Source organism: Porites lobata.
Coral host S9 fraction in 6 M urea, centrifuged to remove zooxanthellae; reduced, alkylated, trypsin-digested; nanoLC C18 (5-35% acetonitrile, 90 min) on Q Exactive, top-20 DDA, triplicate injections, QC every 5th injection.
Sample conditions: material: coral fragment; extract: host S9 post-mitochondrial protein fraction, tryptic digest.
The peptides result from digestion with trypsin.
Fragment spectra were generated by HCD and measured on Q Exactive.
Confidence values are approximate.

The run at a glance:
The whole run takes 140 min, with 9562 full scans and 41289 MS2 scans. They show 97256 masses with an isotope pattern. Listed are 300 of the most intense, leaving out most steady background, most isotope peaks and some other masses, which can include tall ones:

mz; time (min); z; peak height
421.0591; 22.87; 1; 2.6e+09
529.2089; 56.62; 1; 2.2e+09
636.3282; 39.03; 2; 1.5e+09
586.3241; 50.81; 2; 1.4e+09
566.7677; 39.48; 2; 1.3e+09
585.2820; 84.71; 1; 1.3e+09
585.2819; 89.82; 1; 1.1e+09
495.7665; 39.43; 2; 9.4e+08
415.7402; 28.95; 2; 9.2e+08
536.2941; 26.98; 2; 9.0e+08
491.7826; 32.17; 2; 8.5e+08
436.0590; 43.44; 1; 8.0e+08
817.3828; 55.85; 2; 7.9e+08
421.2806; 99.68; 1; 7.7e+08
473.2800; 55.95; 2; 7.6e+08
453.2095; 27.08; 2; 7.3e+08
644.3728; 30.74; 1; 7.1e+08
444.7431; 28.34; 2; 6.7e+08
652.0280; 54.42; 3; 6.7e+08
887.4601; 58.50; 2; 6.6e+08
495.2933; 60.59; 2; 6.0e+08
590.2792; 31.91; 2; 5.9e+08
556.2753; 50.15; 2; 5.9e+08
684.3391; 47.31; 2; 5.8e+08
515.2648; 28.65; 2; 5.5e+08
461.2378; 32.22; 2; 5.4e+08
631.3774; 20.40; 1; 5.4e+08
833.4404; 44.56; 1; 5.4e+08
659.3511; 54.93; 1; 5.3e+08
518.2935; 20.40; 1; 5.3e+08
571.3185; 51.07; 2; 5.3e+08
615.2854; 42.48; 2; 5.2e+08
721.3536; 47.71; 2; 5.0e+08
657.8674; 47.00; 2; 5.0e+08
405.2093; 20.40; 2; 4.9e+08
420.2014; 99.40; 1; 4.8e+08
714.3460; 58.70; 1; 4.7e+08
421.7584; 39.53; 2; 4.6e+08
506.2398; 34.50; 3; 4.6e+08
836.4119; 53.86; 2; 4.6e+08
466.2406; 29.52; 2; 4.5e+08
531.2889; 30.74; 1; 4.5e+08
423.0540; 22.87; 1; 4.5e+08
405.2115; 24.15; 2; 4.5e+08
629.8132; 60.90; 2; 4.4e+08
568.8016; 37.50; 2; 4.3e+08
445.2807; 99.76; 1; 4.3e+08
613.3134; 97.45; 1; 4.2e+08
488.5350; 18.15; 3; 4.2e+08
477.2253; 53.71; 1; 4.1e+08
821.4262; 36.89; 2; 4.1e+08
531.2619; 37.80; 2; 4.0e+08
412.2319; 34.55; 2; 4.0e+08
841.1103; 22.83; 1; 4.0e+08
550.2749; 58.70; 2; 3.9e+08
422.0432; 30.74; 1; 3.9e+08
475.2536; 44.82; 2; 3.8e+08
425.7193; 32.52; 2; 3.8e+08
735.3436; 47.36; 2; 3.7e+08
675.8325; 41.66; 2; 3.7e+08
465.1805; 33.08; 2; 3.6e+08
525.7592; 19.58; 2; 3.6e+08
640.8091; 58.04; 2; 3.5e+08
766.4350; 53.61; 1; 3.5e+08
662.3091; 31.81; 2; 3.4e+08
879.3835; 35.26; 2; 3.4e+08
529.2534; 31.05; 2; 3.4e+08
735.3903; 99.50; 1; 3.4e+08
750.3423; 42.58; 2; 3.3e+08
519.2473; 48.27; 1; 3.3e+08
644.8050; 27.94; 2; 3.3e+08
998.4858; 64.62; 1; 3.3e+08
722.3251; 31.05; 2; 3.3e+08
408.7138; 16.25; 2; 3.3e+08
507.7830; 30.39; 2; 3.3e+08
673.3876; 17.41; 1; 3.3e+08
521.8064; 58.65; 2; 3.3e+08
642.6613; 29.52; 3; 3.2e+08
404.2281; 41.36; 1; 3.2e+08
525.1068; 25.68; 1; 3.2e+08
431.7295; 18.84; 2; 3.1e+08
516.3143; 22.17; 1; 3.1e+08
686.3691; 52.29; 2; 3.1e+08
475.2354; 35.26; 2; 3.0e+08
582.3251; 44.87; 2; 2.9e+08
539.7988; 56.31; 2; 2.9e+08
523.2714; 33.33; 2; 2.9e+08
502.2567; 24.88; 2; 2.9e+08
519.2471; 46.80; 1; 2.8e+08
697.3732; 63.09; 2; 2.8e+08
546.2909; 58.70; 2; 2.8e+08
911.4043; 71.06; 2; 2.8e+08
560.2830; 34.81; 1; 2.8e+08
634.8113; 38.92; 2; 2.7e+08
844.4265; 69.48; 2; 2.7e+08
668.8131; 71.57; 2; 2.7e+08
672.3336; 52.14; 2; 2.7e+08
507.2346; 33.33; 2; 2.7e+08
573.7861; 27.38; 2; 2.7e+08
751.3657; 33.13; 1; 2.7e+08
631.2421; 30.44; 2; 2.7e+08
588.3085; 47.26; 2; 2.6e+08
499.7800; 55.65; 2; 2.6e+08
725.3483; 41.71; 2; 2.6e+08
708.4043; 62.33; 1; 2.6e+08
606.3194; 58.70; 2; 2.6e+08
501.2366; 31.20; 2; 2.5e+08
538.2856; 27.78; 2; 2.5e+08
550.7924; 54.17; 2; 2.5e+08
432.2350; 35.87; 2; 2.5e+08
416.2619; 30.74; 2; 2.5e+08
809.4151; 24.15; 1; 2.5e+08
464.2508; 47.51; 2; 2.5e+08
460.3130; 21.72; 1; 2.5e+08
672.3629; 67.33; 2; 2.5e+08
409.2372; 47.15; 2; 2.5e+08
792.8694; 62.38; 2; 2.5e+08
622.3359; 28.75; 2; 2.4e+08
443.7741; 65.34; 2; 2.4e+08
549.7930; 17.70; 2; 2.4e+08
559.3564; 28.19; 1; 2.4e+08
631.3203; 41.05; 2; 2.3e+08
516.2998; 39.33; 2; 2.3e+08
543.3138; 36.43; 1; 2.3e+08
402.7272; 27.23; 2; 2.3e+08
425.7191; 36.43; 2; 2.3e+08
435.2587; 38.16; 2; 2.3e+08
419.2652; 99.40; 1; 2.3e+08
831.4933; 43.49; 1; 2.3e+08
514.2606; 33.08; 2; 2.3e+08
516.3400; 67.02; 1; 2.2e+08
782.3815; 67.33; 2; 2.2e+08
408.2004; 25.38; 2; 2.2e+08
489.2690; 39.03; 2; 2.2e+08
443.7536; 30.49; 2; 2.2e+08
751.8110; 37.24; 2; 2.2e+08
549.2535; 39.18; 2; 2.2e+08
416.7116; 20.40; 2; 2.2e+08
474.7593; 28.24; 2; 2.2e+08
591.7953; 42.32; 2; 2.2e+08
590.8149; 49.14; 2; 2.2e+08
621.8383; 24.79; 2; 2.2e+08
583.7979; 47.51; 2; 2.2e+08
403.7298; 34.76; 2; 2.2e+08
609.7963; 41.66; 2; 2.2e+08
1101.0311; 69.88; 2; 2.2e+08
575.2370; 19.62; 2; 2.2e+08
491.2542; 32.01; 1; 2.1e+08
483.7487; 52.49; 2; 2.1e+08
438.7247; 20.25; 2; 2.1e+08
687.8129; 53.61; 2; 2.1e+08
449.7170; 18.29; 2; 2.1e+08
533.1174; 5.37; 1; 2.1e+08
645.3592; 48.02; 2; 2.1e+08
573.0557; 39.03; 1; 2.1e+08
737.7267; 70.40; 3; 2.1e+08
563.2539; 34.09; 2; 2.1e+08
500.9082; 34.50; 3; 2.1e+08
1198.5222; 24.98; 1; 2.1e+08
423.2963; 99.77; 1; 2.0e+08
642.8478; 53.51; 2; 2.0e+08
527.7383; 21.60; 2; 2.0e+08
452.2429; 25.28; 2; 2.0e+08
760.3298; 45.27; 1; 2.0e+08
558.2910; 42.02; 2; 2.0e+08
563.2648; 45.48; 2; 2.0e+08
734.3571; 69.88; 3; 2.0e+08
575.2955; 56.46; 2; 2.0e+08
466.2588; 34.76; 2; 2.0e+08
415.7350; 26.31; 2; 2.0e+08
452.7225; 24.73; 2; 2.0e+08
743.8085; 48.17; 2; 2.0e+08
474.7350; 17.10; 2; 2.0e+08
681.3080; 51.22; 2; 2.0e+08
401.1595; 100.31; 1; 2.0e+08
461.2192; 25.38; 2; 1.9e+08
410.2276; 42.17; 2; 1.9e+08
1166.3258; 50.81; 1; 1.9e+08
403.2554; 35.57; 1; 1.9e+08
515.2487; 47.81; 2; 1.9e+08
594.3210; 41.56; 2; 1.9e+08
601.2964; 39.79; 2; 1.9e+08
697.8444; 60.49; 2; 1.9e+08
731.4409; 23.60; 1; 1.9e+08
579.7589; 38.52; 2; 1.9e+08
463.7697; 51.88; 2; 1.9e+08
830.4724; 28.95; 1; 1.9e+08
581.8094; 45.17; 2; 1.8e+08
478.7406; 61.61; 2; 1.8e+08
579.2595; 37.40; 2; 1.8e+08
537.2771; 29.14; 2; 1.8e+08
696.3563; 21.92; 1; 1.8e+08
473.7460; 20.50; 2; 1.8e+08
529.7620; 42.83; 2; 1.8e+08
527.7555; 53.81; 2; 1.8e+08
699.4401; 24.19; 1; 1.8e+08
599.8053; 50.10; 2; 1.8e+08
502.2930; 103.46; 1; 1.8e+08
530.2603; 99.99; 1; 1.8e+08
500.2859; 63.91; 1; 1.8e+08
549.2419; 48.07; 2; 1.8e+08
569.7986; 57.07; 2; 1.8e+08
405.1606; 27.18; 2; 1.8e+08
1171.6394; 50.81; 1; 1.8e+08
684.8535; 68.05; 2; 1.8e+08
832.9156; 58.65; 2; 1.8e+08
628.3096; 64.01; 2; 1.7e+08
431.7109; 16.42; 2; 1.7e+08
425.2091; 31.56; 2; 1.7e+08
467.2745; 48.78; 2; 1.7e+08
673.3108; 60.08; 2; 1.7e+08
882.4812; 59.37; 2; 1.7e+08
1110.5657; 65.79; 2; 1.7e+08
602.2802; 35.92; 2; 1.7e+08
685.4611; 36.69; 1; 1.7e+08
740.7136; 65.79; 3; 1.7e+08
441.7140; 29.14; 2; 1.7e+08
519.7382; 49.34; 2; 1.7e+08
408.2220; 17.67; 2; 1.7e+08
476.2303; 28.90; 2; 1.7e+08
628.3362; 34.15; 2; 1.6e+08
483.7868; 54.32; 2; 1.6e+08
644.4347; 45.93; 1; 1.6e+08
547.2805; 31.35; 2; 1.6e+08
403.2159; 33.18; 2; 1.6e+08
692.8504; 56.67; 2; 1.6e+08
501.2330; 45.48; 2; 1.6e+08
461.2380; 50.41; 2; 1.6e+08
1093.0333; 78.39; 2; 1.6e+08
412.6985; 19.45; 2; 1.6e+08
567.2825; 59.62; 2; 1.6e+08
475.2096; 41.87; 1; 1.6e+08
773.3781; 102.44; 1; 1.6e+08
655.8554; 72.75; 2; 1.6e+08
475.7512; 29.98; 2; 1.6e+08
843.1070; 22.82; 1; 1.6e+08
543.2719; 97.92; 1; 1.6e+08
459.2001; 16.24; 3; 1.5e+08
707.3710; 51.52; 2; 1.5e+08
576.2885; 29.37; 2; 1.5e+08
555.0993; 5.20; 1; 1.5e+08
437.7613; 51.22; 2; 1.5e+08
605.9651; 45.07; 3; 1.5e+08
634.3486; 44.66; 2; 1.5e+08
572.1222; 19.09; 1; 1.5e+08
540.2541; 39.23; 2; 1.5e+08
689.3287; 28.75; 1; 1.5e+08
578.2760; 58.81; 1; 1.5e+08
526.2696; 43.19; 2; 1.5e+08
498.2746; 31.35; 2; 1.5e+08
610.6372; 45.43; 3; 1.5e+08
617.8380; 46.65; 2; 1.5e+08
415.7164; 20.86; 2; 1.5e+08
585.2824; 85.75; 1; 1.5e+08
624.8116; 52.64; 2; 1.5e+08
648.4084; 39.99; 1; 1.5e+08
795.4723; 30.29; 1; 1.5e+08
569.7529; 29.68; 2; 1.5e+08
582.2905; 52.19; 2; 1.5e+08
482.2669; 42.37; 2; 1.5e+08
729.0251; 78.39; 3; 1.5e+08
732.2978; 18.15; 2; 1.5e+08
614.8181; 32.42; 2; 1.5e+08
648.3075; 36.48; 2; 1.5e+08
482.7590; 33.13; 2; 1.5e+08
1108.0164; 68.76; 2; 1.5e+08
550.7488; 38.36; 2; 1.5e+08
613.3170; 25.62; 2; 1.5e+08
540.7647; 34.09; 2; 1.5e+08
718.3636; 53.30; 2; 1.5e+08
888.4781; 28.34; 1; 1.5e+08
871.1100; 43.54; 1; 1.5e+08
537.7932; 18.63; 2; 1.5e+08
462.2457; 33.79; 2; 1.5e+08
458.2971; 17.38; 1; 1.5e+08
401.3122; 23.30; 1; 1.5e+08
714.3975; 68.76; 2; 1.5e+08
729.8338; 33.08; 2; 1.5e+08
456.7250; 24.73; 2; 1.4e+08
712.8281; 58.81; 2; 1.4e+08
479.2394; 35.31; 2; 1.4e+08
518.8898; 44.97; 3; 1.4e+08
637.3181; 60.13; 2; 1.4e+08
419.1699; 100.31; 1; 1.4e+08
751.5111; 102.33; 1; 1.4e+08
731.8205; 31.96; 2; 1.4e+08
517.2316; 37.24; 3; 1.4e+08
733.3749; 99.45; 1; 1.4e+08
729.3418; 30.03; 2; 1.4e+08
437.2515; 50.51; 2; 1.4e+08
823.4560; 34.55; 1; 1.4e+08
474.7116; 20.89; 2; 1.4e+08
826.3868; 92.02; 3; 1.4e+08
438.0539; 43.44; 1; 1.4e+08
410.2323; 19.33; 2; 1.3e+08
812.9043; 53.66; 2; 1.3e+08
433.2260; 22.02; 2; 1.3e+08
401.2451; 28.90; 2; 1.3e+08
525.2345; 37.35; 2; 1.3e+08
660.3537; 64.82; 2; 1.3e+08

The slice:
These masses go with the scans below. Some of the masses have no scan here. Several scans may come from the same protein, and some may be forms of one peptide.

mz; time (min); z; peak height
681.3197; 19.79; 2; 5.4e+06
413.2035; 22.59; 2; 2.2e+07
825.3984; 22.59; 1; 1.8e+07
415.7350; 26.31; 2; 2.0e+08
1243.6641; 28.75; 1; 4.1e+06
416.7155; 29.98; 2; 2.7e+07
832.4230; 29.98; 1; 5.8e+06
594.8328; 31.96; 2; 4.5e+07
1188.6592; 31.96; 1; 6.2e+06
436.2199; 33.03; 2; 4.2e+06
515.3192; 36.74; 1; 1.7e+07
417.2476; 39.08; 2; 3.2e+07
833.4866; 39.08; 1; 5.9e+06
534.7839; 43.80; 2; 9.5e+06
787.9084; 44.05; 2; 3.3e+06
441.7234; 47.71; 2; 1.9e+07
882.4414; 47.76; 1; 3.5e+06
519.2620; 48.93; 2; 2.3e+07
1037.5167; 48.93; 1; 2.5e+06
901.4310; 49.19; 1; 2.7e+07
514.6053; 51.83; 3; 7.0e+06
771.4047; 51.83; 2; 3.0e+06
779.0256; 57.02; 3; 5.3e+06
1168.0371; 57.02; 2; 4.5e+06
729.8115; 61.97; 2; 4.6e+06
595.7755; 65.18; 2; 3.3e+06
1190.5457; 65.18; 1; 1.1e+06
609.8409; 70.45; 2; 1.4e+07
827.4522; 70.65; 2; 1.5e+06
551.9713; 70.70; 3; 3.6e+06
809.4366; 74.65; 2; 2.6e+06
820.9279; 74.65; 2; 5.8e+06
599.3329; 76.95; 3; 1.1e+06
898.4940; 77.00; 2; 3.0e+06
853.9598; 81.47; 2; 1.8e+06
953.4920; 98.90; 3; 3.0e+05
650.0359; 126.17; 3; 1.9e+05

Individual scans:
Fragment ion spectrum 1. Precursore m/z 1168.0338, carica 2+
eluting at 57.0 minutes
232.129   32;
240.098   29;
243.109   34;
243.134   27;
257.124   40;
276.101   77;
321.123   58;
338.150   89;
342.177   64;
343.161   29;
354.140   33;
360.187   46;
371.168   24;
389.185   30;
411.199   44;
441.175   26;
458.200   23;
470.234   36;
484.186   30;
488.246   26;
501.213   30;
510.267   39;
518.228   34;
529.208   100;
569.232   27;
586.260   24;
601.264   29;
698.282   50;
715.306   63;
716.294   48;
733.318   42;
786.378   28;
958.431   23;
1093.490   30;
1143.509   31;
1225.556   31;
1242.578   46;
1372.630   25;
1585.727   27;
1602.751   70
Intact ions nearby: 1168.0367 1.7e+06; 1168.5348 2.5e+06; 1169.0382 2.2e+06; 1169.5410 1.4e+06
Call: SGMLETNPQGQVFESNQQQNV
Confidence: 99%
Fragment matches: 232.129 y_2+, 243.109 int. NQ, 243.134 int. LE, 257.124 int. QQ, 276.101 b_3+, 342.177 y_3-H2O+, 343.161 y_3-NH3+, 360.187 y_3+, 371.168 int. NQQ, 389.185 b_4+, 411.199 int. PQGQ, 458.200 int. SNQQ, 470.234 y_4-H2O+, 488.246 y_4+, 510.267 int. PQGQV, 518.228 b_5+, 601.264 b_6-H2O+, 715.306 b_7-H2O+, 716.294 b_7-NH3+, 733.318 b_7+, 958.431 b_9+, 1093.490 y_9+, 1143.509 b_11+, 1225.556 b_12-NH3+, 1242.578 b_12+, 1372.630 b_13-NH3+, 1585.727 y_14-NH3+, 1602.751 y_14+

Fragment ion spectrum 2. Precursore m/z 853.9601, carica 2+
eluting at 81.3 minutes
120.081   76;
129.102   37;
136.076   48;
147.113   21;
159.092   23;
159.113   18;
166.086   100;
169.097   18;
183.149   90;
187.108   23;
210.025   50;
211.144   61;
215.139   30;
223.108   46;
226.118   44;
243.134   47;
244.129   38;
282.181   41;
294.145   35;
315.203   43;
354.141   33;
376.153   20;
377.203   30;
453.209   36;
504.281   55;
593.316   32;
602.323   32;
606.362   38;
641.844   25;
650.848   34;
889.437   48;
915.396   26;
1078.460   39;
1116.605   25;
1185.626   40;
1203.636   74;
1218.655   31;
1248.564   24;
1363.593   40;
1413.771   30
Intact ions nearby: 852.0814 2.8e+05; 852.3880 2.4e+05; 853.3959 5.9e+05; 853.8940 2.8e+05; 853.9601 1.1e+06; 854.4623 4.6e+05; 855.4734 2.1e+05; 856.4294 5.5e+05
Call: LELLHPLGENSPIAGF
Confidence: 99%
Fragment matches: 120.081 immonium F, 166.086 y_1+, 183.149 int. PL-CO, 211.144 int. PL, 215.139 a_2+, 223.108 y_2+, 243.134 b_2+, 282.181 int. PIA, 294.145 y_3+, 504.281 y_5+, 593.316 b_11-H2O++, 602.323 b_11++, 606.362 b_5+, 641.844 b_12-H2O++, 650.848 b_12++, 1116.605 b_10+, 1185.626 b_11-H2O+, 1203.636 b_11+, 1413.771 b_13+

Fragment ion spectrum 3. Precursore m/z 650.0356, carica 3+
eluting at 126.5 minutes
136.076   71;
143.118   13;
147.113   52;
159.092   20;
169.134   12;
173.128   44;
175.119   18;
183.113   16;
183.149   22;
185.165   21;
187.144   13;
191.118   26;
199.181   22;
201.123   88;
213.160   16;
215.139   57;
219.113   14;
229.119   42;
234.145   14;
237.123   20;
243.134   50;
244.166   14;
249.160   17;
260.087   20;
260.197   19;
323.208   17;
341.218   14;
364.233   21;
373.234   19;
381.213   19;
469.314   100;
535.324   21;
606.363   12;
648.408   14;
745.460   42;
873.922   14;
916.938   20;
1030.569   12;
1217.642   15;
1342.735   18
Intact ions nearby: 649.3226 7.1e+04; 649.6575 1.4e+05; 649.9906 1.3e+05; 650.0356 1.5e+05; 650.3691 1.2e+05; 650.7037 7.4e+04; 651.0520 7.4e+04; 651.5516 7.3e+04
Against scan 2, this peptide measures about 241.18 Da heavier. Shared peaks include that scan's b_2+ and b_5+. Shifted by that mass: that scan's y_3+ to 535.324 (y_5+ here), y_5+ to 745.460 (y_7+ here).
Call: LELLHPLGENSPIAGFLK
Confidence: 90%
Fragment matches: 147.113 y_1+, 215.139 a_2+, 243.134 b_2+, 260.197 y_2+, 364.233 int. LLH, 373.234 y_7++, 535.324 y_5+, 606.363 b_5+, 648.408 y_6+, 745.460 y_7+, 1342.735 y_13+

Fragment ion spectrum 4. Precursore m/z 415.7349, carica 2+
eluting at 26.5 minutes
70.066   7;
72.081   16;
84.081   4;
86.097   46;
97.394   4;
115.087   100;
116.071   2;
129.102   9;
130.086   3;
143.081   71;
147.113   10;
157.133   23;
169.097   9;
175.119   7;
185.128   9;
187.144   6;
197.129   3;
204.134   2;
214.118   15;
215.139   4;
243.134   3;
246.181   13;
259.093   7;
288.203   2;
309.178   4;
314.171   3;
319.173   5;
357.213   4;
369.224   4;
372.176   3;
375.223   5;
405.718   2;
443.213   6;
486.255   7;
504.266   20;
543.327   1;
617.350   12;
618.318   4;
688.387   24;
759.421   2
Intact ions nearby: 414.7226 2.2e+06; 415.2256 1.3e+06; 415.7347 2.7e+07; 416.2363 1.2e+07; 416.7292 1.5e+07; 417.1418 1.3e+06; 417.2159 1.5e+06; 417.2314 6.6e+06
Call: no reliable match

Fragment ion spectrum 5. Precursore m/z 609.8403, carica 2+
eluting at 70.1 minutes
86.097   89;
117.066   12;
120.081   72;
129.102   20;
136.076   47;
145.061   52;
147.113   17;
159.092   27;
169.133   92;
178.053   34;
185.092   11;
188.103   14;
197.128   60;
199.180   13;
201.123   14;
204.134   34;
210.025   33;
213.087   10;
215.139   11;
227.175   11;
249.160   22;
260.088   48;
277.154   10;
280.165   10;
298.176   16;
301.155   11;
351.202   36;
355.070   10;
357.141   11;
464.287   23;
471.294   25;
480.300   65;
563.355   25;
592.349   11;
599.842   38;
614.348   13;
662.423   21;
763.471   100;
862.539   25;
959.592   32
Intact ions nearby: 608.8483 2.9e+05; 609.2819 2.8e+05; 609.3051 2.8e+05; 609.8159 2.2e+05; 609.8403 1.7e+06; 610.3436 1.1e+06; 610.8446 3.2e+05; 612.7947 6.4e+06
Call: no peptide assigned

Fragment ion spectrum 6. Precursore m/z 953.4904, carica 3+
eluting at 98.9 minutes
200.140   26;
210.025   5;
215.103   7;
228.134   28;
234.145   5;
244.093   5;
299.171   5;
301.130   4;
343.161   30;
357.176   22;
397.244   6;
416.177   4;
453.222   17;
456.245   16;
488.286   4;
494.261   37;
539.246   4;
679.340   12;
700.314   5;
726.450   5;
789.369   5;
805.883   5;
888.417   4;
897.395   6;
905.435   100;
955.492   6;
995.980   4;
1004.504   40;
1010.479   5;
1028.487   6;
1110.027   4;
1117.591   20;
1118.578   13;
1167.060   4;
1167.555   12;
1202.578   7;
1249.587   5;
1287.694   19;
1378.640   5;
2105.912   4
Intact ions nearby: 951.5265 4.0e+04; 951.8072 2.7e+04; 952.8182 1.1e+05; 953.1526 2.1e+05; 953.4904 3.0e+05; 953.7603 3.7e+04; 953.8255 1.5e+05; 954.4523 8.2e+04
Call: NIEVDEQSILNWQGLIVPENAPYSK at M+2
Confidence: 98%
Fragment matches: 200.140 a_2+, 215.103 int. VD, 228.134 b_2+, 234.145 y_2+, 244.093 int. EN, 299.171 int. QGL, 301.130 int. NW, 357.176 b_3+, 453.222 y_8++, 456.245 b_4+, 494.261 y_4+, 679.340 y_6+, 700.314 b_6+, 888.417 y_8-NH3+, 897.395 b_8-H2O+, 905.435 y_8+, 1004.504 y_9+, 1010.479 b_9-H2O+, 1028.487 b_9+, 1117.591 y_10+, 1287.694 y_12+

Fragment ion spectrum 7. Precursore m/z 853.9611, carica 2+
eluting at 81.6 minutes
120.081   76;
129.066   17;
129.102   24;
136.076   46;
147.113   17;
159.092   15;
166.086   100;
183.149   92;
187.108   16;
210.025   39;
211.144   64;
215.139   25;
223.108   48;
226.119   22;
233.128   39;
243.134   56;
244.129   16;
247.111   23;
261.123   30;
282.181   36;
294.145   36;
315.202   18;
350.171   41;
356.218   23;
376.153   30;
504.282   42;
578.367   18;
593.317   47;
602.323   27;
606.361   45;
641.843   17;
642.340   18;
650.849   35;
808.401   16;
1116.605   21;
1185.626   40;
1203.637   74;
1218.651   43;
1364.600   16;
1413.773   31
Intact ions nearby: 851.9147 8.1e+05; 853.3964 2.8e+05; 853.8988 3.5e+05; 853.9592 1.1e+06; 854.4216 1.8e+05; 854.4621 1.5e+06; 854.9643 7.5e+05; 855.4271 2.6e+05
The same precursor as scan 2 and at about the same time. Recurring here: scan 2's b_11+, b_11++, b_12++, b_13+, y_1+, y_2+, y_3+ and y_5+.
Call: LELLHPLGENSPIAGF
Confidence: 99%
Fragment matches: 120.081 immonium F, 129.066 int. AG, 166.086 y_1+, 183.149 int. PL-CO, 211.144 int. PL, 215.139 a_2+, 223.108 y_2+, 243.134 b_2+, 282.181 int. PIA, 294.145 y_3+, 356.218 b_3+, 504.282 y_5+, 578.367 a_5+, 593.317 b_11-H2O++, 602.323 b_11++, 606.361 b_5+, 641.843 b_12-H2O++, 642.340 b_12-NH3++, 650.849 b_12++, 1116.605 b_10+, 1185.626 b_11-H2O+, 1203.637 b_11+, 1413.773 b_13+

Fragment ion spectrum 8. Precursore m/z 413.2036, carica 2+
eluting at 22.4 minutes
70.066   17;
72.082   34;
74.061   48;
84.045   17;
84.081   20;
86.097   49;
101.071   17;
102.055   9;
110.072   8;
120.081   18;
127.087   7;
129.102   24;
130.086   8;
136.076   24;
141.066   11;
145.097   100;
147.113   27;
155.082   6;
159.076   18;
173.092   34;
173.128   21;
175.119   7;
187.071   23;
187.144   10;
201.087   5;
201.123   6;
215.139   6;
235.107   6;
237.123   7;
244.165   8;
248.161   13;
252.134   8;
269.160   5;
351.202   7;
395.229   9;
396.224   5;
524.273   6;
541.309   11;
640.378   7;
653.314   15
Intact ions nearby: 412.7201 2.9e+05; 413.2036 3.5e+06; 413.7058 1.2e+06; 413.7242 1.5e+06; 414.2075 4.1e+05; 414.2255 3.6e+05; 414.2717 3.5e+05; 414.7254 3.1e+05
Call: TAEEFTK
Confidence: 99%
Fragment matches: 74.061 a_1+, 84.045 immonium E-H2O, 84.081 immonium K-NH3, 102.055 immonium E, 120.081 immonium F, 129.102 y_1-H2O+, 130.086 y_1-NH3+, 145.097 a_2+, 147.113 y_1+, 155.082 b_2-H2O+, 173.092 b_2+, 201.087 int. AE, 248.161 y_2+, 395.229 y_3+, 524.273 y_4+, 653.314 y_5+

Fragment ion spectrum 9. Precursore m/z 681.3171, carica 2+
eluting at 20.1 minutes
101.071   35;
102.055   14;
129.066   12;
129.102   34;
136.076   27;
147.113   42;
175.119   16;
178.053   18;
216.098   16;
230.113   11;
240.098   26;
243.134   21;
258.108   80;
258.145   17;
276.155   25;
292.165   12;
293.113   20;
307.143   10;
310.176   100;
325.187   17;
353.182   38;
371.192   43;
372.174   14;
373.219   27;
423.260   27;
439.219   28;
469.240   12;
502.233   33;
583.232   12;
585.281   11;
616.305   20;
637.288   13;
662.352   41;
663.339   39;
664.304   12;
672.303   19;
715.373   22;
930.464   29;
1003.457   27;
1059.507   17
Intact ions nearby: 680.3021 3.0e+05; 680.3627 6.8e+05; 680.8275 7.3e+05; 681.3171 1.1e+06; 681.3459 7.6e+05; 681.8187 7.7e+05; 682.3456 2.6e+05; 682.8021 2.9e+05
Call: SSQESQVNEPTR
Confidence: 99%
Fragment matches: 101.071 immonium Q, 102.055 immonium E, 175.119 y_1+, 373.219 y_3+, 585.281 y_10-H2O++, 616.305 y_5+, 715.373 y_6+, 930.464 y_8+, 1059.507 y_9+

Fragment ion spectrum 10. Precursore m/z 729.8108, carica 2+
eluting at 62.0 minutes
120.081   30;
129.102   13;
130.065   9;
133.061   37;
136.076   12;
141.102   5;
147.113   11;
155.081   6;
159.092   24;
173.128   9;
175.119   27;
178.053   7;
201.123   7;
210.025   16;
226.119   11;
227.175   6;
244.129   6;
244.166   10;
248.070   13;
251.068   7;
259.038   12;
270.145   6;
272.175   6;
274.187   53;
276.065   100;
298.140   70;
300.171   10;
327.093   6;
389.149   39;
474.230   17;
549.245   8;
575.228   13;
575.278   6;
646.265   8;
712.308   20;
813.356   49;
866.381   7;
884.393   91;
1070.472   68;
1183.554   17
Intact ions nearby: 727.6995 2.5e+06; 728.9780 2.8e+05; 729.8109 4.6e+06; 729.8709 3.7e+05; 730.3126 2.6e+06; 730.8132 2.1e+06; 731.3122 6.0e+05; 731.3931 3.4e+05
Call: DC[Carbamidomethyl]LWATYC[Carbamidomethyl]DVR
Confidence: 99%
Fragment matches: 136.076 immonium Y, 159.092 immonium W, 175.119 y_1+, 248.070 a_2+, 272.175 int. LW-CO, 274.187 y_2+, 276.065 b_2+, 300.171 int. LW, 389.149 b_3+, 549.245 y_4+, 575.228 b_4+, 646.265 b_5+, 712.308 y_5+, 813.356 y_6+, 866.381 y_7-H2O+, 884.393 y_7+, 1070.472 y_8+, 1183.554 y_9+

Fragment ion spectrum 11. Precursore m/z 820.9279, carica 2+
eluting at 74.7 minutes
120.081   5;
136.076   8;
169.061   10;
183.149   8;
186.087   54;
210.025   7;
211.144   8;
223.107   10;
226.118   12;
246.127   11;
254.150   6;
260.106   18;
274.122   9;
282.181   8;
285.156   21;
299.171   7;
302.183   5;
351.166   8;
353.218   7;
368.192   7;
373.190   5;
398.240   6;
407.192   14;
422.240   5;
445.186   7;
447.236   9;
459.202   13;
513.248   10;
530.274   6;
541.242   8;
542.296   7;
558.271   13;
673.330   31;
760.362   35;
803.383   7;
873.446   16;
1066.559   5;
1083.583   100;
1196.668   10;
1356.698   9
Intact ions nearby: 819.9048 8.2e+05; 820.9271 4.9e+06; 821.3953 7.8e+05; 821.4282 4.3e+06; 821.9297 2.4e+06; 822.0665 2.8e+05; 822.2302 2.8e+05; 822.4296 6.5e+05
Call: GQVC[Carbamidomethyl]LPIISPENWK
Confidence: 99%
Fragment matches: 169.061 b_2-NH3+, 183.149 int. LP-CO, 186.087 b_2+, 211.144 int. LP, 246.127 int. C[Carbamidomethyl]L-CO, 260.106 int. VC[Carbamidomethyl], 274.122 int. C[Carbamidomethyl]L, 285.156 b_3+, 373.190 int. VC[Carbamidomethyl]L, 445.186 b_4+, 447.236 y_3+, 530.274 a_5+, 541.242 b_5-NH3+, 542.296 y_9++, 558.271 b_5+, 673.330 y_5+, 760.362 y_6+, 873.446 y_7+, 1066.559 y_9-NH3+, 1083.583 y_9+, 1196.668 y_10+, 1356.698 y_11+

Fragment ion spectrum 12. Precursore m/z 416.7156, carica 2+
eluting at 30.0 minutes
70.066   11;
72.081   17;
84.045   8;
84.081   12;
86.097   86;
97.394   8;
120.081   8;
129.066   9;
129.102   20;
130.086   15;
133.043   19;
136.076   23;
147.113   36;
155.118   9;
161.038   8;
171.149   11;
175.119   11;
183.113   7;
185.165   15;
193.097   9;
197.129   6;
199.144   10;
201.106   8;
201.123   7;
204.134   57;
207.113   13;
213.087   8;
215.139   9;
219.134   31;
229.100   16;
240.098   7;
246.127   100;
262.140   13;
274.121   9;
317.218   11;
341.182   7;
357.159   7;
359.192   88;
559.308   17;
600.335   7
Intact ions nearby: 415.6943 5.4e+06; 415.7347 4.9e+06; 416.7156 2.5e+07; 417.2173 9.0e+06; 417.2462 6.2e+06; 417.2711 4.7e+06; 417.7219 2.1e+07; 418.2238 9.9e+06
Call: C[Carbamidomethyl]ITVPDK
Confidence: 98%
Fragment matches: 70.066 immonium P, 72.081 immonium V, 84.081 immonium K-NH3, 86.097 immonium L/I, 129.102 y_1-H2O+, 130.086 y_1-NH3+, 133.043 a_1+, 147.113 y_1+, 183.113 int. TV-H2O, 197.129 int. VP, 201.123 int. TV, 213.087 int. PD, 215.139 int. IT, 246.127 a_2+, 262.140 y_2+, 274.121 b_2+, 341.182 y_3-H2O+, 357.159 b_3-H2O+, 359.192 y_3+, 559.308 y_5+

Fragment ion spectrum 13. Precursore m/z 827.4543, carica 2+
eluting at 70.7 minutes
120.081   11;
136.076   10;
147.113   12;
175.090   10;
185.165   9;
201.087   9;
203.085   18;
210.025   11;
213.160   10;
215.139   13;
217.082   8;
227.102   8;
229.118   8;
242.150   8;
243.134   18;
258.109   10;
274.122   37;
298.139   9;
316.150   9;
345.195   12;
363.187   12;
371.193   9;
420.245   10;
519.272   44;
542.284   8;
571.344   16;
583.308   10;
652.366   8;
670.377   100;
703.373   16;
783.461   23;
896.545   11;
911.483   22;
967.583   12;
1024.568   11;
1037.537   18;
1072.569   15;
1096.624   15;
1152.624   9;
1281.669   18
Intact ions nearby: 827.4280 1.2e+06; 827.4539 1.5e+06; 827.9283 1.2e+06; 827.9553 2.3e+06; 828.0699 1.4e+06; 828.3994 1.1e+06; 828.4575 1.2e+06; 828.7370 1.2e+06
Call: IESEVEALLPPISEK
Confidence: 99%
Fragment matches: 147.113 y_1+, 215.139 a_2+, 243.134 b_2+, 298.139 int. SEV-H2O, 316.150 int. SEV, 363.187 y_3+, 652.366 y_6-H2O+, 670.377 y_6+, 783.461 y_7+, 896.545 y_8+, 967.583 y_9+, 1096.624 y_10+

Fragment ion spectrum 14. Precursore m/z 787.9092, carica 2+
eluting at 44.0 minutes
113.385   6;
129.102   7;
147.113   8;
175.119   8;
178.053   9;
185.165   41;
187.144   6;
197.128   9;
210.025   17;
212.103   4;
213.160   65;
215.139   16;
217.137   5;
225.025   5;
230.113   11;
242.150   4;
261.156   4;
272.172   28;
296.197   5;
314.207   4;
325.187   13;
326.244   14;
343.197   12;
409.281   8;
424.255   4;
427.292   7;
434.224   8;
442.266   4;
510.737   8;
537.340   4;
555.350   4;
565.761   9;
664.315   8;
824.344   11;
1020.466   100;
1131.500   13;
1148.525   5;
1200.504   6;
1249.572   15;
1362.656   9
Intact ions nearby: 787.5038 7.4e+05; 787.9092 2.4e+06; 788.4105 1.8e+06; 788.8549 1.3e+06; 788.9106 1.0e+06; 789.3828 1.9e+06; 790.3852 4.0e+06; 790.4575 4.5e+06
Call: IVLTQPVC[Carbamidomethyl]TETGEK
Confidence: 99%
Fragment matches: 129.102 y_1-H2O+, 147.113 y_1+, 185.165 a_2+, 187.144 int. LT-CO, 197.128 int. PV, 212.103 int. TQ-H2O, 213.160 b_2+, 215.139 int. LT, 230.113 int. TQ, 296.197 int. VLT-H2O, 314.207 int. VLT, 325.187 int. QPV, 326.244 b_3+, 343.197 int. LTQ, 409.281 b_4-H2O+, 427.292 b_4+, 434.224 y_4+, 442.266 int. VLTQ, 510.737 y_9++, 537.340 b_5-H2O+, 555.350 b_5+, 565.761 y_10-H2O++, 664.315 y_6+, 824.344 y_7+, 1020.466 y_9+, 1131.500 y_10-NH3+, 1148.525 y_10+, 1249.572 y_11+, 1362.656 y_12+

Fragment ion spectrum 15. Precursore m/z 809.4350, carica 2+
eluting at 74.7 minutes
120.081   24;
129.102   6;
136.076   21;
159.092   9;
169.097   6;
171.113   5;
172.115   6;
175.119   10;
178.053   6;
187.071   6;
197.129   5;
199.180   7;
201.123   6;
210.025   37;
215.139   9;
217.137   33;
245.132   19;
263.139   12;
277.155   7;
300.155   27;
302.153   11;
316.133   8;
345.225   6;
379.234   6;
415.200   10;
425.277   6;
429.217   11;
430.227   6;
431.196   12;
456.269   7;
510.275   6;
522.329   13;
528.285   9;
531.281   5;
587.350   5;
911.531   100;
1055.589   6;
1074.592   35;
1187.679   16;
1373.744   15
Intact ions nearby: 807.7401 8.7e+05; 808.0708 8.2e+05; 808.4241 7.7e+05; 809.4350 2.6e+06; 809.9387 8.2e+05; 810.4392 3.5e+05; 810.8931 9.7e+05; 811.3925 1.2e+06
Call: MLGELYPQVLEVAR
Confidence: 99%
Fragment matches: 136.076 immonium Y, 171.113 int. LG, 175.119 y_1+, 187.071 int. GE, 217.137 a_2+, 245.132 b_2+, 277.155 int. LY, 300.155 int. LGE, 302.153 b_3+, 345.225 y_3+, 431.196 b_4+, 456.269 y_8++, 587.350 y_5+, 911.531 y_8+, 1074.592 y_9+, 1187.679 y_10+, 1373.744 y_12+

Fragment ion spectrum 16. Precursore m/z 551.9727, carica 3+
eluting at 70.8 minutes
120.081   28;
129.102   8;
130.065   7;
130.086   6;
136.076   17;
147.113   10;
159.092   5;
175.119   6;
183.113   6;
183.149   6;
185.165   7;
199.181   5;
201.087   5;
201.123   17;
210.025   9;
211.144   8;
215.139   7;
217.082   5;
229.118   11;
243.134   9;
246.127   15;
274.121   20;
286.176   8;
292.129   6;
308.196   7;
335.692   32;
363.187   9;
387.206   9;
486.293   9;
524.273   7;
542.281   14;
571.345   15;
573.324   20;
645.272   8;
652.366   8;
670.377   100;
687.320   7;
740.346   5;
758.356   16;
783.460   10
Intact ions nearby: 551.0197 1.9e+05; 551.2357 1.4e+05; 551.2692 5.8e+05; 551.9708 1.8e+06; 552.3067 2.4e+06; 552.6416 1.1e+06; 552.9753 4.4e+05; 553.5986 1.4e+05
Same neutral mass as scan 13, at another charge and at about the same time. Recurring here: that scan's b_2+, y_1+, y_3+, y_6+ and y_7+.
Call: IESEVEALLPPISEK
Confidence: 99%
Fragment matches: 129.102 y_1-H2O+, 130.086 y_1-NH3+, 147.113 y_1+, 183.113 int. IS-H2O, 183.149 int. LP-CO, 201.087 int. EA, 201.123 int. IS, 211.144 int. LP, 215.139 a_2+, 217.082 int. ES, 229.118 int. EV, 243.134 b_2+, 308.196 int. LPP, 335.692 y_6++, 363.187 y_3+, 524.273 int. PPISE, 573.324 y_5+, 652.366 y_6-H2O+, 670.377 y_6+, 687.320 b_6+, 740.346 b_7-H2O+, 758.356 b_7+, 783.460 y_7+

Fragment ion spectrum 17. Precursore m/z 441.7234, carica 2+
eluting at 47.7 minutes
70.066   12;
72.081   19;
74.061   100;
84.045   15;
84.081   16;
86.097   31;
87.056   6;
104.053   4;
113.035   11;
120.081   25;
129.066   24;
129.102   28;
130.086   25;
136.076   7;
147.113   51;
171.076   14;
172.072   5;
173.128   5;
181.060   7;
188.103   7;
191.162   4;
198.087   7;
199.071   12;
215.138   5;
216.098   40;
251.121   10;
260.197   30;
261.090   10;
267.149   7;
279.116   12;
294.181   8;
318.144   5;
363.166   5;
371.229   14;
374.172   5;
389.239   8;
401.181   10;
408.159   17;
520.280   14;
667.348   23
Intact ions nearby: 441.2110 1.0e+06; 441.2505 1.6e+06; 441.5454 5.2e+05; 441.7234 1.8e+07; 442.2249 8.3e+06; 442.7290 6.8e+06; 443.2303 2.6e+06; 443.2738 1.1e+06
Call: TNFMEIK
Confidence: 99%
Fragment matches: 74.061 a_1+, 84.045 immonium E-H2O, 84.081 immonium K-NH3, 86.097 immonium L/I, 87.056 immonium N, 104.053 immonium M, 120.081 immonium F, 129.102 y_1-H2O+, 130.086 y_1-NH3+, 147.113 y_1+, 188.103 a_2+, 198.087 b_2-H2O+, 199.071 b_2-NH3+, 216.098 b_2+, 251.121 int. FM-CO, 260.197 y_2+, 261.090 int. ME, 279.116 int. FM, 363.166 b_3+, 371.229 y_3-H2O+, 374.172 int. MEI, 389.239 y_3+, 408.159 int. FME, 520.280 y_4+, 667.348 y_5+

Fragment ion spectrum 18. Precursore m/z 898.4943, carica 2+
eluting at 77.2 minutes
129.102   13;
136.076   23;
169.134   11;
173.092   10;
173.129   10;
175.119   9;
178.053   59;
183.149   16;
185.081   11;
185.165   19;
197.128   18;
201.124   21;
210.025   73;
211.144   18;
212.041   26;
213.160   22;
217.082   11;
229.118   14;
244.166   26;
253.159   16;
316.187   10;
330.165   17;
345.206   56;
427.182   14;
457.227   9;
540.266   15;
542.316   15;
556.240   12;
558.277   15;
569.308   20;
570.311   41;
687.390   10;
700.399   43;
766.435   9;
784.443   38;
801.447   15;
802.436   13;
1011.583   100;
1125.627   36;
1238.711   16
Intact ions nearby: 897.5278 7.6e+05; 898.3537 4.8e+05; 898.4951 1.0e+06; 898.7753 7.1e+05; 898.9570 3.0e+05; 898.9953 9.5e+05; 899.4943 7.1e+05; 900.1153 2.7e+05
Call: LDISELNPLTPEVISR
Confidence: 90%
Fragment matches: 175.119 y_1+, 201.124 a_2+, 229.118 b_2+, 330.165 int. ISE, 540.266 b_5-H2O+, 558.277 b_5+, 700.399 y_6+, 784.443 y_14++, 801.447 y_7+, 1011.583 y_9+, 1125.627 y_10+, 1238.711 y_11+

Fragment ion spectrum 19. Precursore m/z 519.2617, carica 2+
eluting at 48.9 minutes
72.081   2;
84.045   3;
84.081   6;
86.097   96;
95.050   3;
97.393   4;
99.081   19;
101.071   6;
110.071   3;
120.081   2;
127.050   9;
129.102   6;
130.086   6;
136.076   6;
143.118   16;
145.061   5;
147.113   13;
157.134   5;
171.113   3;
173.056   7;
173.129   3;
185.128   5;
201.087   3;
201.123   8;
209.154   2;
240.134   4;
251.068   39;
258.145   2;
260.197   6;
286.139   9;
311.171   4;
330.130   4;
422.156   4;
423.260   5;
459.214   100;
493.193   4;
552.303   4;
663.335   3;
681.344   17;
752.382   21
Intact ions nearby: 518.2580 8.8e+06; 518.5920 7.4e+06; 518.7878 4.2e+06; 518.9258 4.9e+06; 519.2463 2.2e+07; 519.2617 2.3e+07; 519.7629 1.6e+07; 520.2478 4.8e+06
Call: GDLAEEYIK
Confidence: 99%
Fragment matches: 84.045 immonium E-H2O, 84.081 immonium K-NH3, 86.097 immonium L/I, 129.102 y_1-H2O+, 130.086 y_1-NH3+, 136.076 immonium Y, 145.061 a_2+, 147.113 y_1+, 157.134 int. LA-CO, 173.056 b_2+, 185.128 int. LA, 201.087 int. AE, 258.145 a_3+, 260.197 y_2+, 286.139 b_3+, 330.130 int. AEE, 422.156 int. EEY, 423.260 y_3+, 493.193 int. AEEY, 552.303 y_4+, 663.335 y_5-H2O+, 681.344 y_5+, 752.382 y_6+

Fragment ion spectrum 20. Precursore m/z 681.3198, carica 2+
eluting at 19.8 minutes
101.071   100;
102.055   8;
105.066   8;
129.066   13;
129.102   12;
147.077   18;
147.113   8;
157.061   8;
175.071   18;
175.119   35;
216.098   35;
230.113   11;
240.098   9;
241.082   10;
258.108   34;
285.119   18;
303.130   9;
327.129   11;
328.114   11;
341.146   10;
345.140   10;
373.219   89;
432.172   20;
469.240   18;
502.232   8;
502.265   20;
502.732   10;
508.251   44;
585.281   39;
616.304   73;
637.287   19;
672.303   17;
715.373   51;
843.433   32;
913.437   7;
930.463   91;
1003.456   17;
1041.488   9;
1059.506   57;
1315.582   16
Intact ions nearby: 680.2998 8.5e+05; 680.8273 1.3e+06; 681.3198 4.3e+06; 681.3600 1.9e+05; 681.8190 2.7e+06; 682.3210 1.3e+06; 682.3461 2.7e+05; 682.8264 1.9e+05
The same precursor as scan 9 and at about the same time. The peaks in common include that scan's y_1+, y_3+, y_5+, y_6+, y_8+ and y_9+.
Call: SSQESQVNEPTR
Confidence: 99%
Fragment matches: 101.071 immonium Q, 102.055 immonium E, 147.077 a_2+, 157.061 b_2-H2O+, 175.071 b_2+, 175.119 y_1+, 216.098 int. SQ, 230.113 int. QE-CO, 240.098 int. QE-H2O, 258.108 int. QE, 285.119 b_3-H2O+, 303.130 b_3+, 327.129 int. SQE-H2O, 341.146 int. NEP, 345.140 int. SQE, 373.219 y_3+, 432.172 b_4+, 502.265 y_4+, 585.281 y_10-H2O++, 616.304 y_5+, 715.373 y_6+, 843.433 y_7+, 913.437 y_8-NH3+, 930.463 y_8+, 1041.488 y_9-H2O+, 1059.506 y_9+

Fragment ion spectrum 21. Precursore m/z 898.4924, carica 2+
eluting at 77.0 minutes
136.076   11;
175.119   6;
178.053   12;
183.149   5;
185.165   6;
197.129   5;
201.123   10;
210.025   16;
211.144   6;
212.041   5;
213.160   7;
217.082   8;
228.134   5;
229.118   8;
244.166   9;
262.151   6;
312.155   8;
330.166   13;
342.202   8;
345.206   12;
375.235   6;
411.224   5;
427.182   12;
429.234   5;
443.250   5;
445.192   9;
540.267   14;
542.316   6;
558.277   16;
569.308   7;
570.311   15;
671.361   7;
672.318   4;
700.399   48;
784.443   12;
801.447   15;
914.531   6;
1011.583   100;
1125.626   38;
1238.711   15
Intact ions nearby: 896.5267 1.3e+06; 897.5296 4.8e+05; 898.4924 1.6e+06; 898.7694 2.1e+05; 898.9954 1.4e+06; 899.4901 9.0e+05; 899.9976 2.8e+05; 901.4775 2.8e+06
Same precursor as scan 18 and at about the same time. Shared peaks include that scan's b_5+, y_1+, y_6+, y_7+, y_9+, y_10+, y_11+ and y_14++.
Call: LDISELNPLTPEVISR
Confidence: 99%
Fragment matches: 175.119 y_1+, 183.149 int. PL-CO, 185.165 int. VI-CO, 201.123 a_2+, 211.144 int. PL, 213.160 int. VI, 217.082 int. SE, 228.134 int. LN, 229.118 b_2+, 262.151 y_2+, 312.155 int. ISE-H2O, 330.166 int. ISE, 342.202 b_3+, 375.235 y_3+, 411.224 b_4-H2O+, 429.234 b_4+, 443.250 int. ISEL, 445.192 int. DISE, 540.267 b_5-H2O+, 558.277 b_5+, 671.361 b_6+, 700.399 y_6+, 784.443 y_14++, 801.447 y_7+, 914.531 y_8+, 1011.583 y_9+, 1125.626 y_10+, 1238.711 y_11+

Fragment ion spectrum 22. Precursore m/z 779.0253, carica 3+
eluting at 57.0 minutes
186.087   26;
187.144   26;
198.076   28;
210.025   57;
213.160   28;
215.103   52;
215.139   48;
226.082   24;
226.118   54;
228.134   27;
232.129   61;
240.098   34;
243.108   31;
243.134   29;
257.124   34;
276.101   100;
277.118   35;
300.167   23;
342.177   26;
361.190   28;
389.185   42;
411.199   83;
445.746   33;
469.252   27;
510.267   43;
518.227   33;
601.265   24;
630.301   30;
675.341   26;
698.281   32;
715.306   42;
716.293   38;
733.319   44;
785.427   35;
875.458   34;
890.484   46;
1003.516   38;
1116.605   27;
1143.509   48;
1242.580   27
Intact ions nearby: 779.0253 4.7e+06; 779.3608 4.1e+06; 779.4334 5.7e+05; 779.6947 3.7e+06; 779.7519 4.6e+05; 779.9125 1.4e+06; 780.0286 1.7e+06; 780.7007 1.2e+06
Same neutral mass as scan 1, in a different charge state and at about the same time. Recurring here: scan 1's b_3+, b_4+, b_5+, b_7+, b_11+, b_12+ and y_2+.
Call: SGMLETNPQGQVFESNQQQNV
Confidence: 90%
Fragment matches: 215.103 y_2-NH3+, 232.129 y_2+, 276.101 b_3+, 342.177 y_3-H2O+, 361.190 a_4+, 389.185 b_4+, 411.199 int. PQGQ, 510.267 int. PQGQV, 518.227 b_5+, 601.265 b_6-H2O+, 715.306 b_7-H2O+, 716.293 b_7-NH3+, 733.319 b_7+, 1143.509 b_11+, 1242.580 b_12+

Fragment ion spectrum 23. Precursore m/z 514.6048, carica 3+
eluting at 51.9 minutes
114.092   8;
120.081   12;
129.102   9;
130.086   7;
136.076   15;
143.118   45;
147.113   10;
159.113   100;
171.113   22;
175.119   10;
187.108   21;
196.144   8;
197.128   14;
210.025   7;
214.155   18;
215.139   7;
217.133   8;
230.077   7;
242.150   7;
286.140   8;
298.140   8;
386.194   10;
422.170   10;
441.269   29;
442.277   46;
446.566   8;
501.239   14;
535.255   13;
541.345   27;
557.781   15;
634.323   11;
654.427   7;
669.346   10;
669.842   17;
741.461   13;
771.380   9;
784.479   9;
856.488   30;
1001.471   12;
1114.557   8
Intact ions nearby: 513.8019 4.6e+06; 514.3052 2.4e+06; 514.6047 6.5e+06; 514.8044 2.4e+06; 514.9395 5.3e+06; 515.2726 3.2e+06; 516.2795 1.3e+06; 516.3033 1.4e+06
Call: SVQILTEHVIC[Carbamidomethyl]DK
Confidence: 99%
Fragment matches: 129.102 y_1-H2O+, 130.086 y_1-NH3+, 147.113 y_1+, 159.113 a_2+, 187.108 b_2+, 197.128 int. LT-H2O, 214.155 int. QI-CO, 215.139 int. LT, 242.150 int. QI, 298.140 b_3-NH3+, 386.194 y_6++, 422.170 y_3+, 501.239 y_8++, 535.255 y_4+, 557.781 y_9++, 634.323 y_5+, 669.346 y_11-H2O++, 669.842 y_11-NH3++, 771.380 y_6+, 1001.471 y_8+, 1114.557 y_9+
Apparently also in the isolation window: AVDSLVPIGR, 2+, precursor 513.80. Ions: 171.113 b_2+, 175.119 y_1+, 286.140 b_3+, 442.277 y_4+, 541.345 y_5+, 654.427 y_6+, 741.461 y_7+, 856.488 y_8+

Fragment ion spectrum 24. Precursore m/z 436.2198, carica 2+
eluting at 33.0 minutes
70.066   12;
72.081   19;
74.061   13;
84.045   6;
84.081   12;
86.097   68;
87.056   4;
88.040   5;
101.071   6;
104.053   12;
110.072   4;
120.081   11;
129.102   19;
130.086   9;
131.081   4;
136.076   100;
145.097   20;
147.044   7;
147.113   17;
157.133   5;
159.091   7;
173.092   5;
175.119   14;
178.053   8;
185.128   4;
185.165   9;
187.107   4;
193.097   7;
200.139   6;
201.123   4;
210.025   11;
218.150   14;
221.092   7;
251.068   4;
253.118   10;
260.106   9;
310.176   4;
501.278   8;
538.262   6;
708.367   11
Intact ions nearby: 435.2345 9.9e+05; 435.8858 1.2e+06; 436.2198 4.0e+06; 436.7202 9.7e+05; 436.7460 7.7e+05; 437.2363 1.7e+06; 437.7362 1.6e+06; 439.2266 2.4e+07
Call: YGINNYK
Confidence: 99%
Fragment matches: 84.081 immonium K-NH3, 86.097 immonium L/I, 87.056 immonium N, 129.102 y_1-H2O+, 130.086 y_1-NH3+, 136.076 immonium Y, 147.113 y_1+, 193.097 a_2+, 221.092 b_2+, 310.176 y_2+, 538.262 y_4+, 708.367 y_6+

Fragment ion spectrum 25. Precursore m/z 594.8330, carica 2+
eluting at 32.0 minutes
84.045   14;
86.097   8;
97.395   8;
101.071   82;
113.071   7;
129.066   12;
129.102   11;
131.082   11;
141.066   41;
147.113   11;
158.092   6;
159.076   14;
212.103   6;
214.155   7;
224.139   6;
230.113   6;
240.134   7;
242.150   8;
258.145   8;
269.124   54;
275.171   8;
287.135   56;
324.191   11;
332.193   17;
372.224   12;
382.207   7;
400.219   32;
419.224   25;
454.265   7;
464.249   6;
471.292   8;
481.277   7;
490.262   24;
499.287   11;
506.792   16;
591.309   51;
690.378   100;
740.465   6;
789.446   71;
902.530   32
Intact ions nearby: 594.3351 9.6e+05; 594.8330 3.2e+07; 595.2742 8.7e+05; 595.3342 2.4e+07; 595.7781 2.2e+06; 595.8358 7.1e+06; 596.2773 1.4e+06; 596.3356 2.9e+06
Call: GTQLVVTASGQK
Confidence: 99%
Fragment matches: 84.045 immonium Q-NH3, 86.097 immonium L/I, 101.071 immonium Q, 129.102 y_1-H2O+, 131.082 a_2+, 141.066 b_2-H2O+, 147.113 y_1+, 159.076 b_2+, 212.103 int. TQ-H2O, 214.155 int. QL-CO, 230.113 int. TQ, 242.150 int. QL, 258.145 y_2-NH3+, 269.124 b_3-H2O+, 275.171 y_2+, 287.135 b_3+, 332.193 y_3+, 372.224 a_4+, 382.207 b_4-H2O+, 400.219 b_4+, 419.224 y_4+, 471.292 a_5+, 481.277 b_5-H2O+, 490.262 y_5+, 499.287 b_5+, 506.792 y_10-H2O++, 591.309 y_6+, 690.378 y_7+, 789.446 y_8+, 902.530 y_9+

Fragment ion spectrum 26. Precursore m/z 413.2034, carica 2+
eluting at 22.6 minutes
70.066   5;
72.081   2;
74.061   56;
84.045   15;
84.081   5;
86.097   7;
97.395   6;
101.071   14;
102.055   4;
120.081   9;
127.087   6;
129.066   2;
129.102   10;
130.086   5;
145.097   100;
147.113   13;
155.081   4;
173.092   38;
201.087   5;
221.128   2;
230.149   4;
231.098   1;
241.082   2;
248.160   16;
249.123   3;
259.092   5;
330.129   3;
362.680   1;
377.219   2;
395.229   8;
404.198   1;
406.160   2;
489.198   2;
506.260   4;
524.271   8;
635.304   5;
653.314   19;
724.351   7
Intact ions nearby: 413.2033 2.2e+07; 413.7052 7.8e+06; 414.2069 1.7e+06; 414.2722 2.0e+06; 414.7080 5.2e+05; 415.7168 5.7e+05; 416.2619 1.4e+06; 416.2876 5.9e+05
Same precursor as scan 8 and at about the same time. Shared peaks include that scan's b_2+, y_1+, y_2+, y_3+, y_4+ and y_5+.
Call: TAEEFTK
Confidence: 99%
Fragment matches: 74.061 a_1+, 84.045 immonium E-H2O, 84.081 immonium K-NH3, 102.055 immonium E, 120.081 immonium F, 129.102 y_1-H2O+, 130.086 y_1-NH3+, 145.097 a_2+, 147.113 y_1+, 155.081 b_2-H2O+, 173.092 b_2+, 201.087 int. AE, 221.128 int. FT-CO, 230.149 y_2-H2O+, 231.098 int. EE-CO, 241.082 int. EE-H2O, 248.160 y_2+, 249.123 int. FT, 259.092 int. EE, 330.129 int. AEE, 362.680 y_6++, 377.219 y_3-H2O+, 395.229 y_3+, 404.198 parent-H2O++, 406.160 int. EEF, 506.260 y_4-H2O+, 524.271 y_4+, 635.304 y_5-H2O+, 653.314 y_5+, 724.351 y_6+

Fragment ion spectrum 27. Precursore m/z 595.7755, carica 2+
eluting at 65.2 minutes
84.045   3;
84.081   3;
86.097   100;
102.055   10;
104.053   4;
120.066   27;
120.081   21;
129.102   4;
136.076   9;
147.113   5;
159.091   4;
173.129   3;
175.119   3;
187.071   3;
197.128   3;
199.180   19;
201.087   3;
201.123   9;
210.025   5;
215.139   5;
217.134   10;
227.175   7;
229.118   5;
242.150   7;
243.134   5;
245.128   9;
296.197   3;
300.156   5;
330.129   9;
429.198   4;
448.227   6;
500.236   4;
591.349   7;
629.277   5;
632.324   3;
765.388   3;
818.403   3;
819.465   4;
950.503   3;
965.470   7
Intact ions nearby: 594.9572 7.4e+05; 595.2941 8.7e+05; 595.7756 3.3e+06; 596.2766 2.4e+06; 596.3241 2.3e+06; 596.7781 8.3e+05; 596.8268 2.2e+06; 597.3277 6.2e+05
Call: ADIEAEVDDLT
Confidence: 90%
Fragment matches: 84.045 immonium E-H2O, 86.097 immonium L/I, 102.055 y_1-H2O+, 120.066 y_1+, 187.071 b_2+, 201.087 int. EA, 201.123 int. DI-CO, 215.139 y_2-H2O+, 229.118 int. DI, 243.134 int. IE, 300.156 b_3+, 330.129 int. EAE, 429.198 b_4+, 500.236 b_5+, 629.277 b_6+
Apparently also in the isolation window: AGIMLDPTFVK, 2+, precursor 596.33. Ions: 147.113 y_1+, 242.150 b_3+, 591.349 y_5+, 819.465 y_7+, 950.503 y_8+

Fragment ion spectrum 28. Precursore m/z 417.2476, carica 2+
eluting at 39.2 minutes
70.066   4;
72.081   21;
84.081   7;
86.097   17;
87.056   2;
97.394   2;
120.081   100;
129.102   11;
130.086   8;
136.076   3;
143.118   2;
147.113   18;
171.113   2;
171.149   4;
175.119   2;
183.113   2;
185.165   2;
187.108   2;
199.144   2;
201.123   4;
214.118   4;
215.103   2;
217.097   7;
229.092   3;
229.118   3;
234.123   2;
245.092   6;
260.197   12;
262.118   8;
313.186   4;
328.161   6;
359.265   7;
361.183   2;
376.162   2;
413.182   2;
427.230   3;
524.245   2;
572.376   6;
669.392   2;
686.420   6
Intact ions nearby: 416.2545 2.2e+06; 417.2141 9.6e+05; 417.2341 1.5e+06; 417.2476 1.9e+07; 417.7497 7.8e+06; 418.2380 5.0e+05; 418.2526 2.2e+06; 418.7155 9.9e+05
Call: FNNVVLK
Confidence: 99%
Fragment matches: 72.081 immonium V, 84.081 immonium K-NH3, 86.097 immonium L/I, 87.056 immonium N, 120.081 immonium F, 129.102 y_1-H2O+, 130.086 y_1-NH3+, 147.113 y_1+, 171.149 int. VV-CO, 199.144 int. VV, 214.118 int. NV, 229.092 int. NN, 234.123 a_2+, 245.092 b_2-NH3+, 260.197 y_2+, 262.118 b_2+, 313.186 int. NVV, 328.161 int. NNV, 359.265 y_3+, 376.162 b_3+, 427.230 int. NNVV, 572.376 y_5+, 669.392 y_6-NH3+, 686.420 y_6+

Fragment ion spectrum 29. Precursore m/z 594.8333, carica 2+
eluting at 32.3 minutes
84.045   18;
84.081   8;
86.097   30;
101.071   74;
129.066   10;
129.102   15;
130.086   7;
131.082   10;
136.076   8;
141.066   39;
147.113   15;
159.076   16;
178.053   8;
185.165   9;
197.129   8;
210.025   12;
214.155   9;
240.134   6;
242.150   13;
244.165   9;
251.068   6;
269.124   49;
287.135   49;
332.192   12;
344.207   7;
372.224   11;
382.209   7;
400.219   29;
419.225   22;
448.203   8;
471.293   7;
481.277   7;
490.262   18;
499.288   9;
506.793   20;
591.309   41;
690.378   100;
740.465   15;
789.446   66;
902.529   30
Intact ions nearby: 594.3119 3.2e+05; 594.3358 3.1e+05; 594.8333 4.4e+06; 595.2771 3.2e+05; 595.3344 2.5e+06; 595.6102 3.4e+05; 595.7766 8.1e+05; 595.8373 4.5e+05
The same precursor as scan 25 and at about the same time. Recurring here: that scan's y_1+, y_3+, y_4+, y_5+, y_6+, y_7+, y_8+ and y_9+.
Call: GTQLVVTASGQK
Confidence: 99%
Fragment matches: 84.045 immonium Q-NH3, 84.081 immonium K-NH3, 86.097 immonium L/I, 101.071 immonium Q, 129.102 y_1-H2O+, 130.086 y_1-NH3+, 131.082 a_2+, 141.066 b_2-H2O+, 147.113 y_1+, 159.076 b_2+, 214.155 int. QL-CO, 242.150 int. QL, 269.124 b_3-H2O+, 287.135 b_3+, 332.192 y_3+, 372.224 a_4+, 382.209 b_4-H2O+, 400.219 b_4+, 419.225 y_4+, 471.293 a_5+, 481.277 b_5-H2O+, 490.262 y_5+, 499.288 b_5+, 506.793 y_10-H2O++, 591.309 y_6+, 690.378 y_7+, 789.446 y_8+, 902.529 y_9+

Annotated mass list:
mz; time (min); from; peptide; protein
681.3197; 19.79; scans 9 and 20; SSQESQVNEPTR; Uncharacterized protein (A0ABN8PXQ3)
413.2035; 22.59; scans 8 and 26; TAEEFTK; UBC core domain-containing protein (A0ABN8NWG9)
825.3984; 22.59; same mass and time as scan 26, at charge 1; TAEEFTK; UBC core domain-containing protein (A0ABN8NWG9)
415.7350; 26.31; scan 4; unknown; -
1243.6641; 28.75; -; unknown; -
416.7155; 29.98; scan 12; C[Carbamidomethyl]ITVPDK; CTCK domain-containing protein (A0ABN8NZU6)
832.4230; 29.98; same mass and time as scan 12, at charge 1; C[Carbamidomethyl]ITVPDK; CTCK domain-containing protein (A0ABN8NZU6)
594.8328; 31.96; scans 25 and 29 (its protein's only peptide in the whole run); GTQLVVTASGQK; a variant or close relative of Ig-like domain-containing protein (A0ABN8RTM4) (rests on one peptide)
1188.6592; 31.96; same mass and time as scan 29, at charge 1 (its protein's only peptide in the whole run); GTQLVVTASGQK; a variant or close relative of Ig-like domain-containing protein (A0ABN8RTM4) (rests on one peptide)
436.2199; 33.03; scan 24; YGINNYK; Fibrinogen C-terminal domain-containing protein (A0ABN8R7N7)
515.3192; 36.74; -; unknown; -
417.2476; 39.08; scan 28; FNNVVLK; CTCK domain-containing protein (A0ABN8NZU6)
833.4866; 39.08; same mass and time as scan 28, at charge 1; FNNVVLK; CTCK domain-containing protein (A0ABN8NZU6)
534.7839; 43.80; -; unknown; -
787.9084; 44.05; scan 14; IVLTQPVC[Carbamidomethyl]TETGEK; protein-synthesizing GTPase (A0ABN8P215)
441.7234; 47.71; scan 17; TNFMEIK; CTCK domain-containing protein (A0ABN8NZU6)
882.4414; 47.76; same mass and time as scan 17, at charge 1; TNFMEIK; CTCK domain-containing protein (A0ABN8NZU6)
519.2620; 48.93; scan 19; GDLAEEYIK; UBC core domain-containing protein (A0ABN8NWG9)
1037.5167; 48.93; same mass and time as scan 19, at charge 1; GDLAEEYIK; UBC core domain-containing protein (A0ABN8NWG9)
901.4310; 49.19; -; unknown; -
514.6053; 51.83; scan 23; SVQILTEHVIC[Carbamidomethyl]DK; CTCK domain-containing protein (A0ABN8NZU6)
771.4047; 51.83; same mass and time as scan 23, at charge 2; SVQILTEHVIC[Carbamidomethyl]DK; CTCK domain-containing protein (A0ABN8NZU6)
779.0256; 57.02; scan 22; SGMLETNPQGQVFESNQQQNV; CTCK domain-containing protein (A0ABN8NZU6)
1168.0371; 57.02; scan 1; SGMLETNPQGQVFESNQQQNV; CTCK domain-containing protein (A0ABN8NZU6)
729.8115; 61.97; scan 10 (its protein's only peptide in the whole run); DC[Carbamidomethyl]LWATYC[Carbamidomethyl]DVR; Uncharacterized protein (A0ABN8MS24) (rests on one peptide)
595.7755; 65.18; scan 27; ADIEAEVDDLT; Uncharacterized protein (A0ABN8PXQ3)
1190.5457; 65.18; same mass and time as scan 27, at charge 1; ADIEAEVDDLT; Uncharacterized protein (A0ABN8PXQ3)
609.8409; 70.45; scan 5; unknown; -
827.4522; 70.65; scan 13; IESEVEALLPPISEK; Uncharacterized protein (A0ABN8PXQ3)
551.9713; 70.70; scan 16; IESEVEALLPPISEK; Uncharacterized protein (A0ABN8PXQ3)
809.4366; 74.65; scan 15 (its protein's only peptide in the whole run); MLGELYPQVLEVAR; Uncharacterized protein (A0ABN8QSB9) (rests on one peptide)
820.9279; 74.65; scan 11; GQVC[Carbamidomethyl]LPIISPENWK; UBC core domain-containing protein (A0ABN8NWG9)
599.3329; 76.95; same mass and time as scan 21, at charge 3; LDISELNPLTPEVISR; protein-synthesizing GTPase (A0ABN8P215)
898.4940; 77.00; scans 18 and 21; LDISELNPLTPEVISR; protein-synthesizing GTPase (A0ABN8P215)
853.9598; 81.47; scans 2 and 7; LELLHPLGENSPIAGF; VOC domain-containing protein (A0ABN8QSI6)
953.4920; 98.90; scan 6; NIEVDEQSILNWQGLIVPENAPYSK at M+2; UBC core domain-containing protein (A0ABN8NWG9)
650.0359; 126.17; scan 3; LELLHPLGENSPIAGFLK; VOC domain-containing protein (A0ABN8QSI6)

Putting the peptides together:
- Scans 1, 12, 17, 22, 23 and 28: 5 peptides of CTCK domain-containing protein (PLOB_00033629, A0ABN8NZU6). These scans cover residues 71-83, 176-182, 191-197 and 206-233 of its 238 residues.
- Scans 2, 3 and 7: 2 peptides of VOC domain-containing protein (PLOB_00009743, A0ABN8QSI6). These scans cover residues 87-104 of its 723 residues.
- Scans 6, 8, 11, 19 and 26: 4 peptides of UBC core domain-containing protein (PLOB_00027727, A0ABN8NWG9). These scans cover residues 24-48, 83-96, 123-131 and 139-145 of its 154 residues.
- Scans 9, 13, 16, 20 and 27: 3 peptides of Uncharacterized protein (PLOB_00049167, A0ABN8PXQ3). These scans cover residues 260-271, 639-653 and 671-681 of its 681 residues.
- Scans 14, 18 and 21: 2 peptides of protein-synthesizing GTPase (PLOB_00032310, A0ABN8P215). These scans cover residues 25-40 and 429-442 of its 471 residues.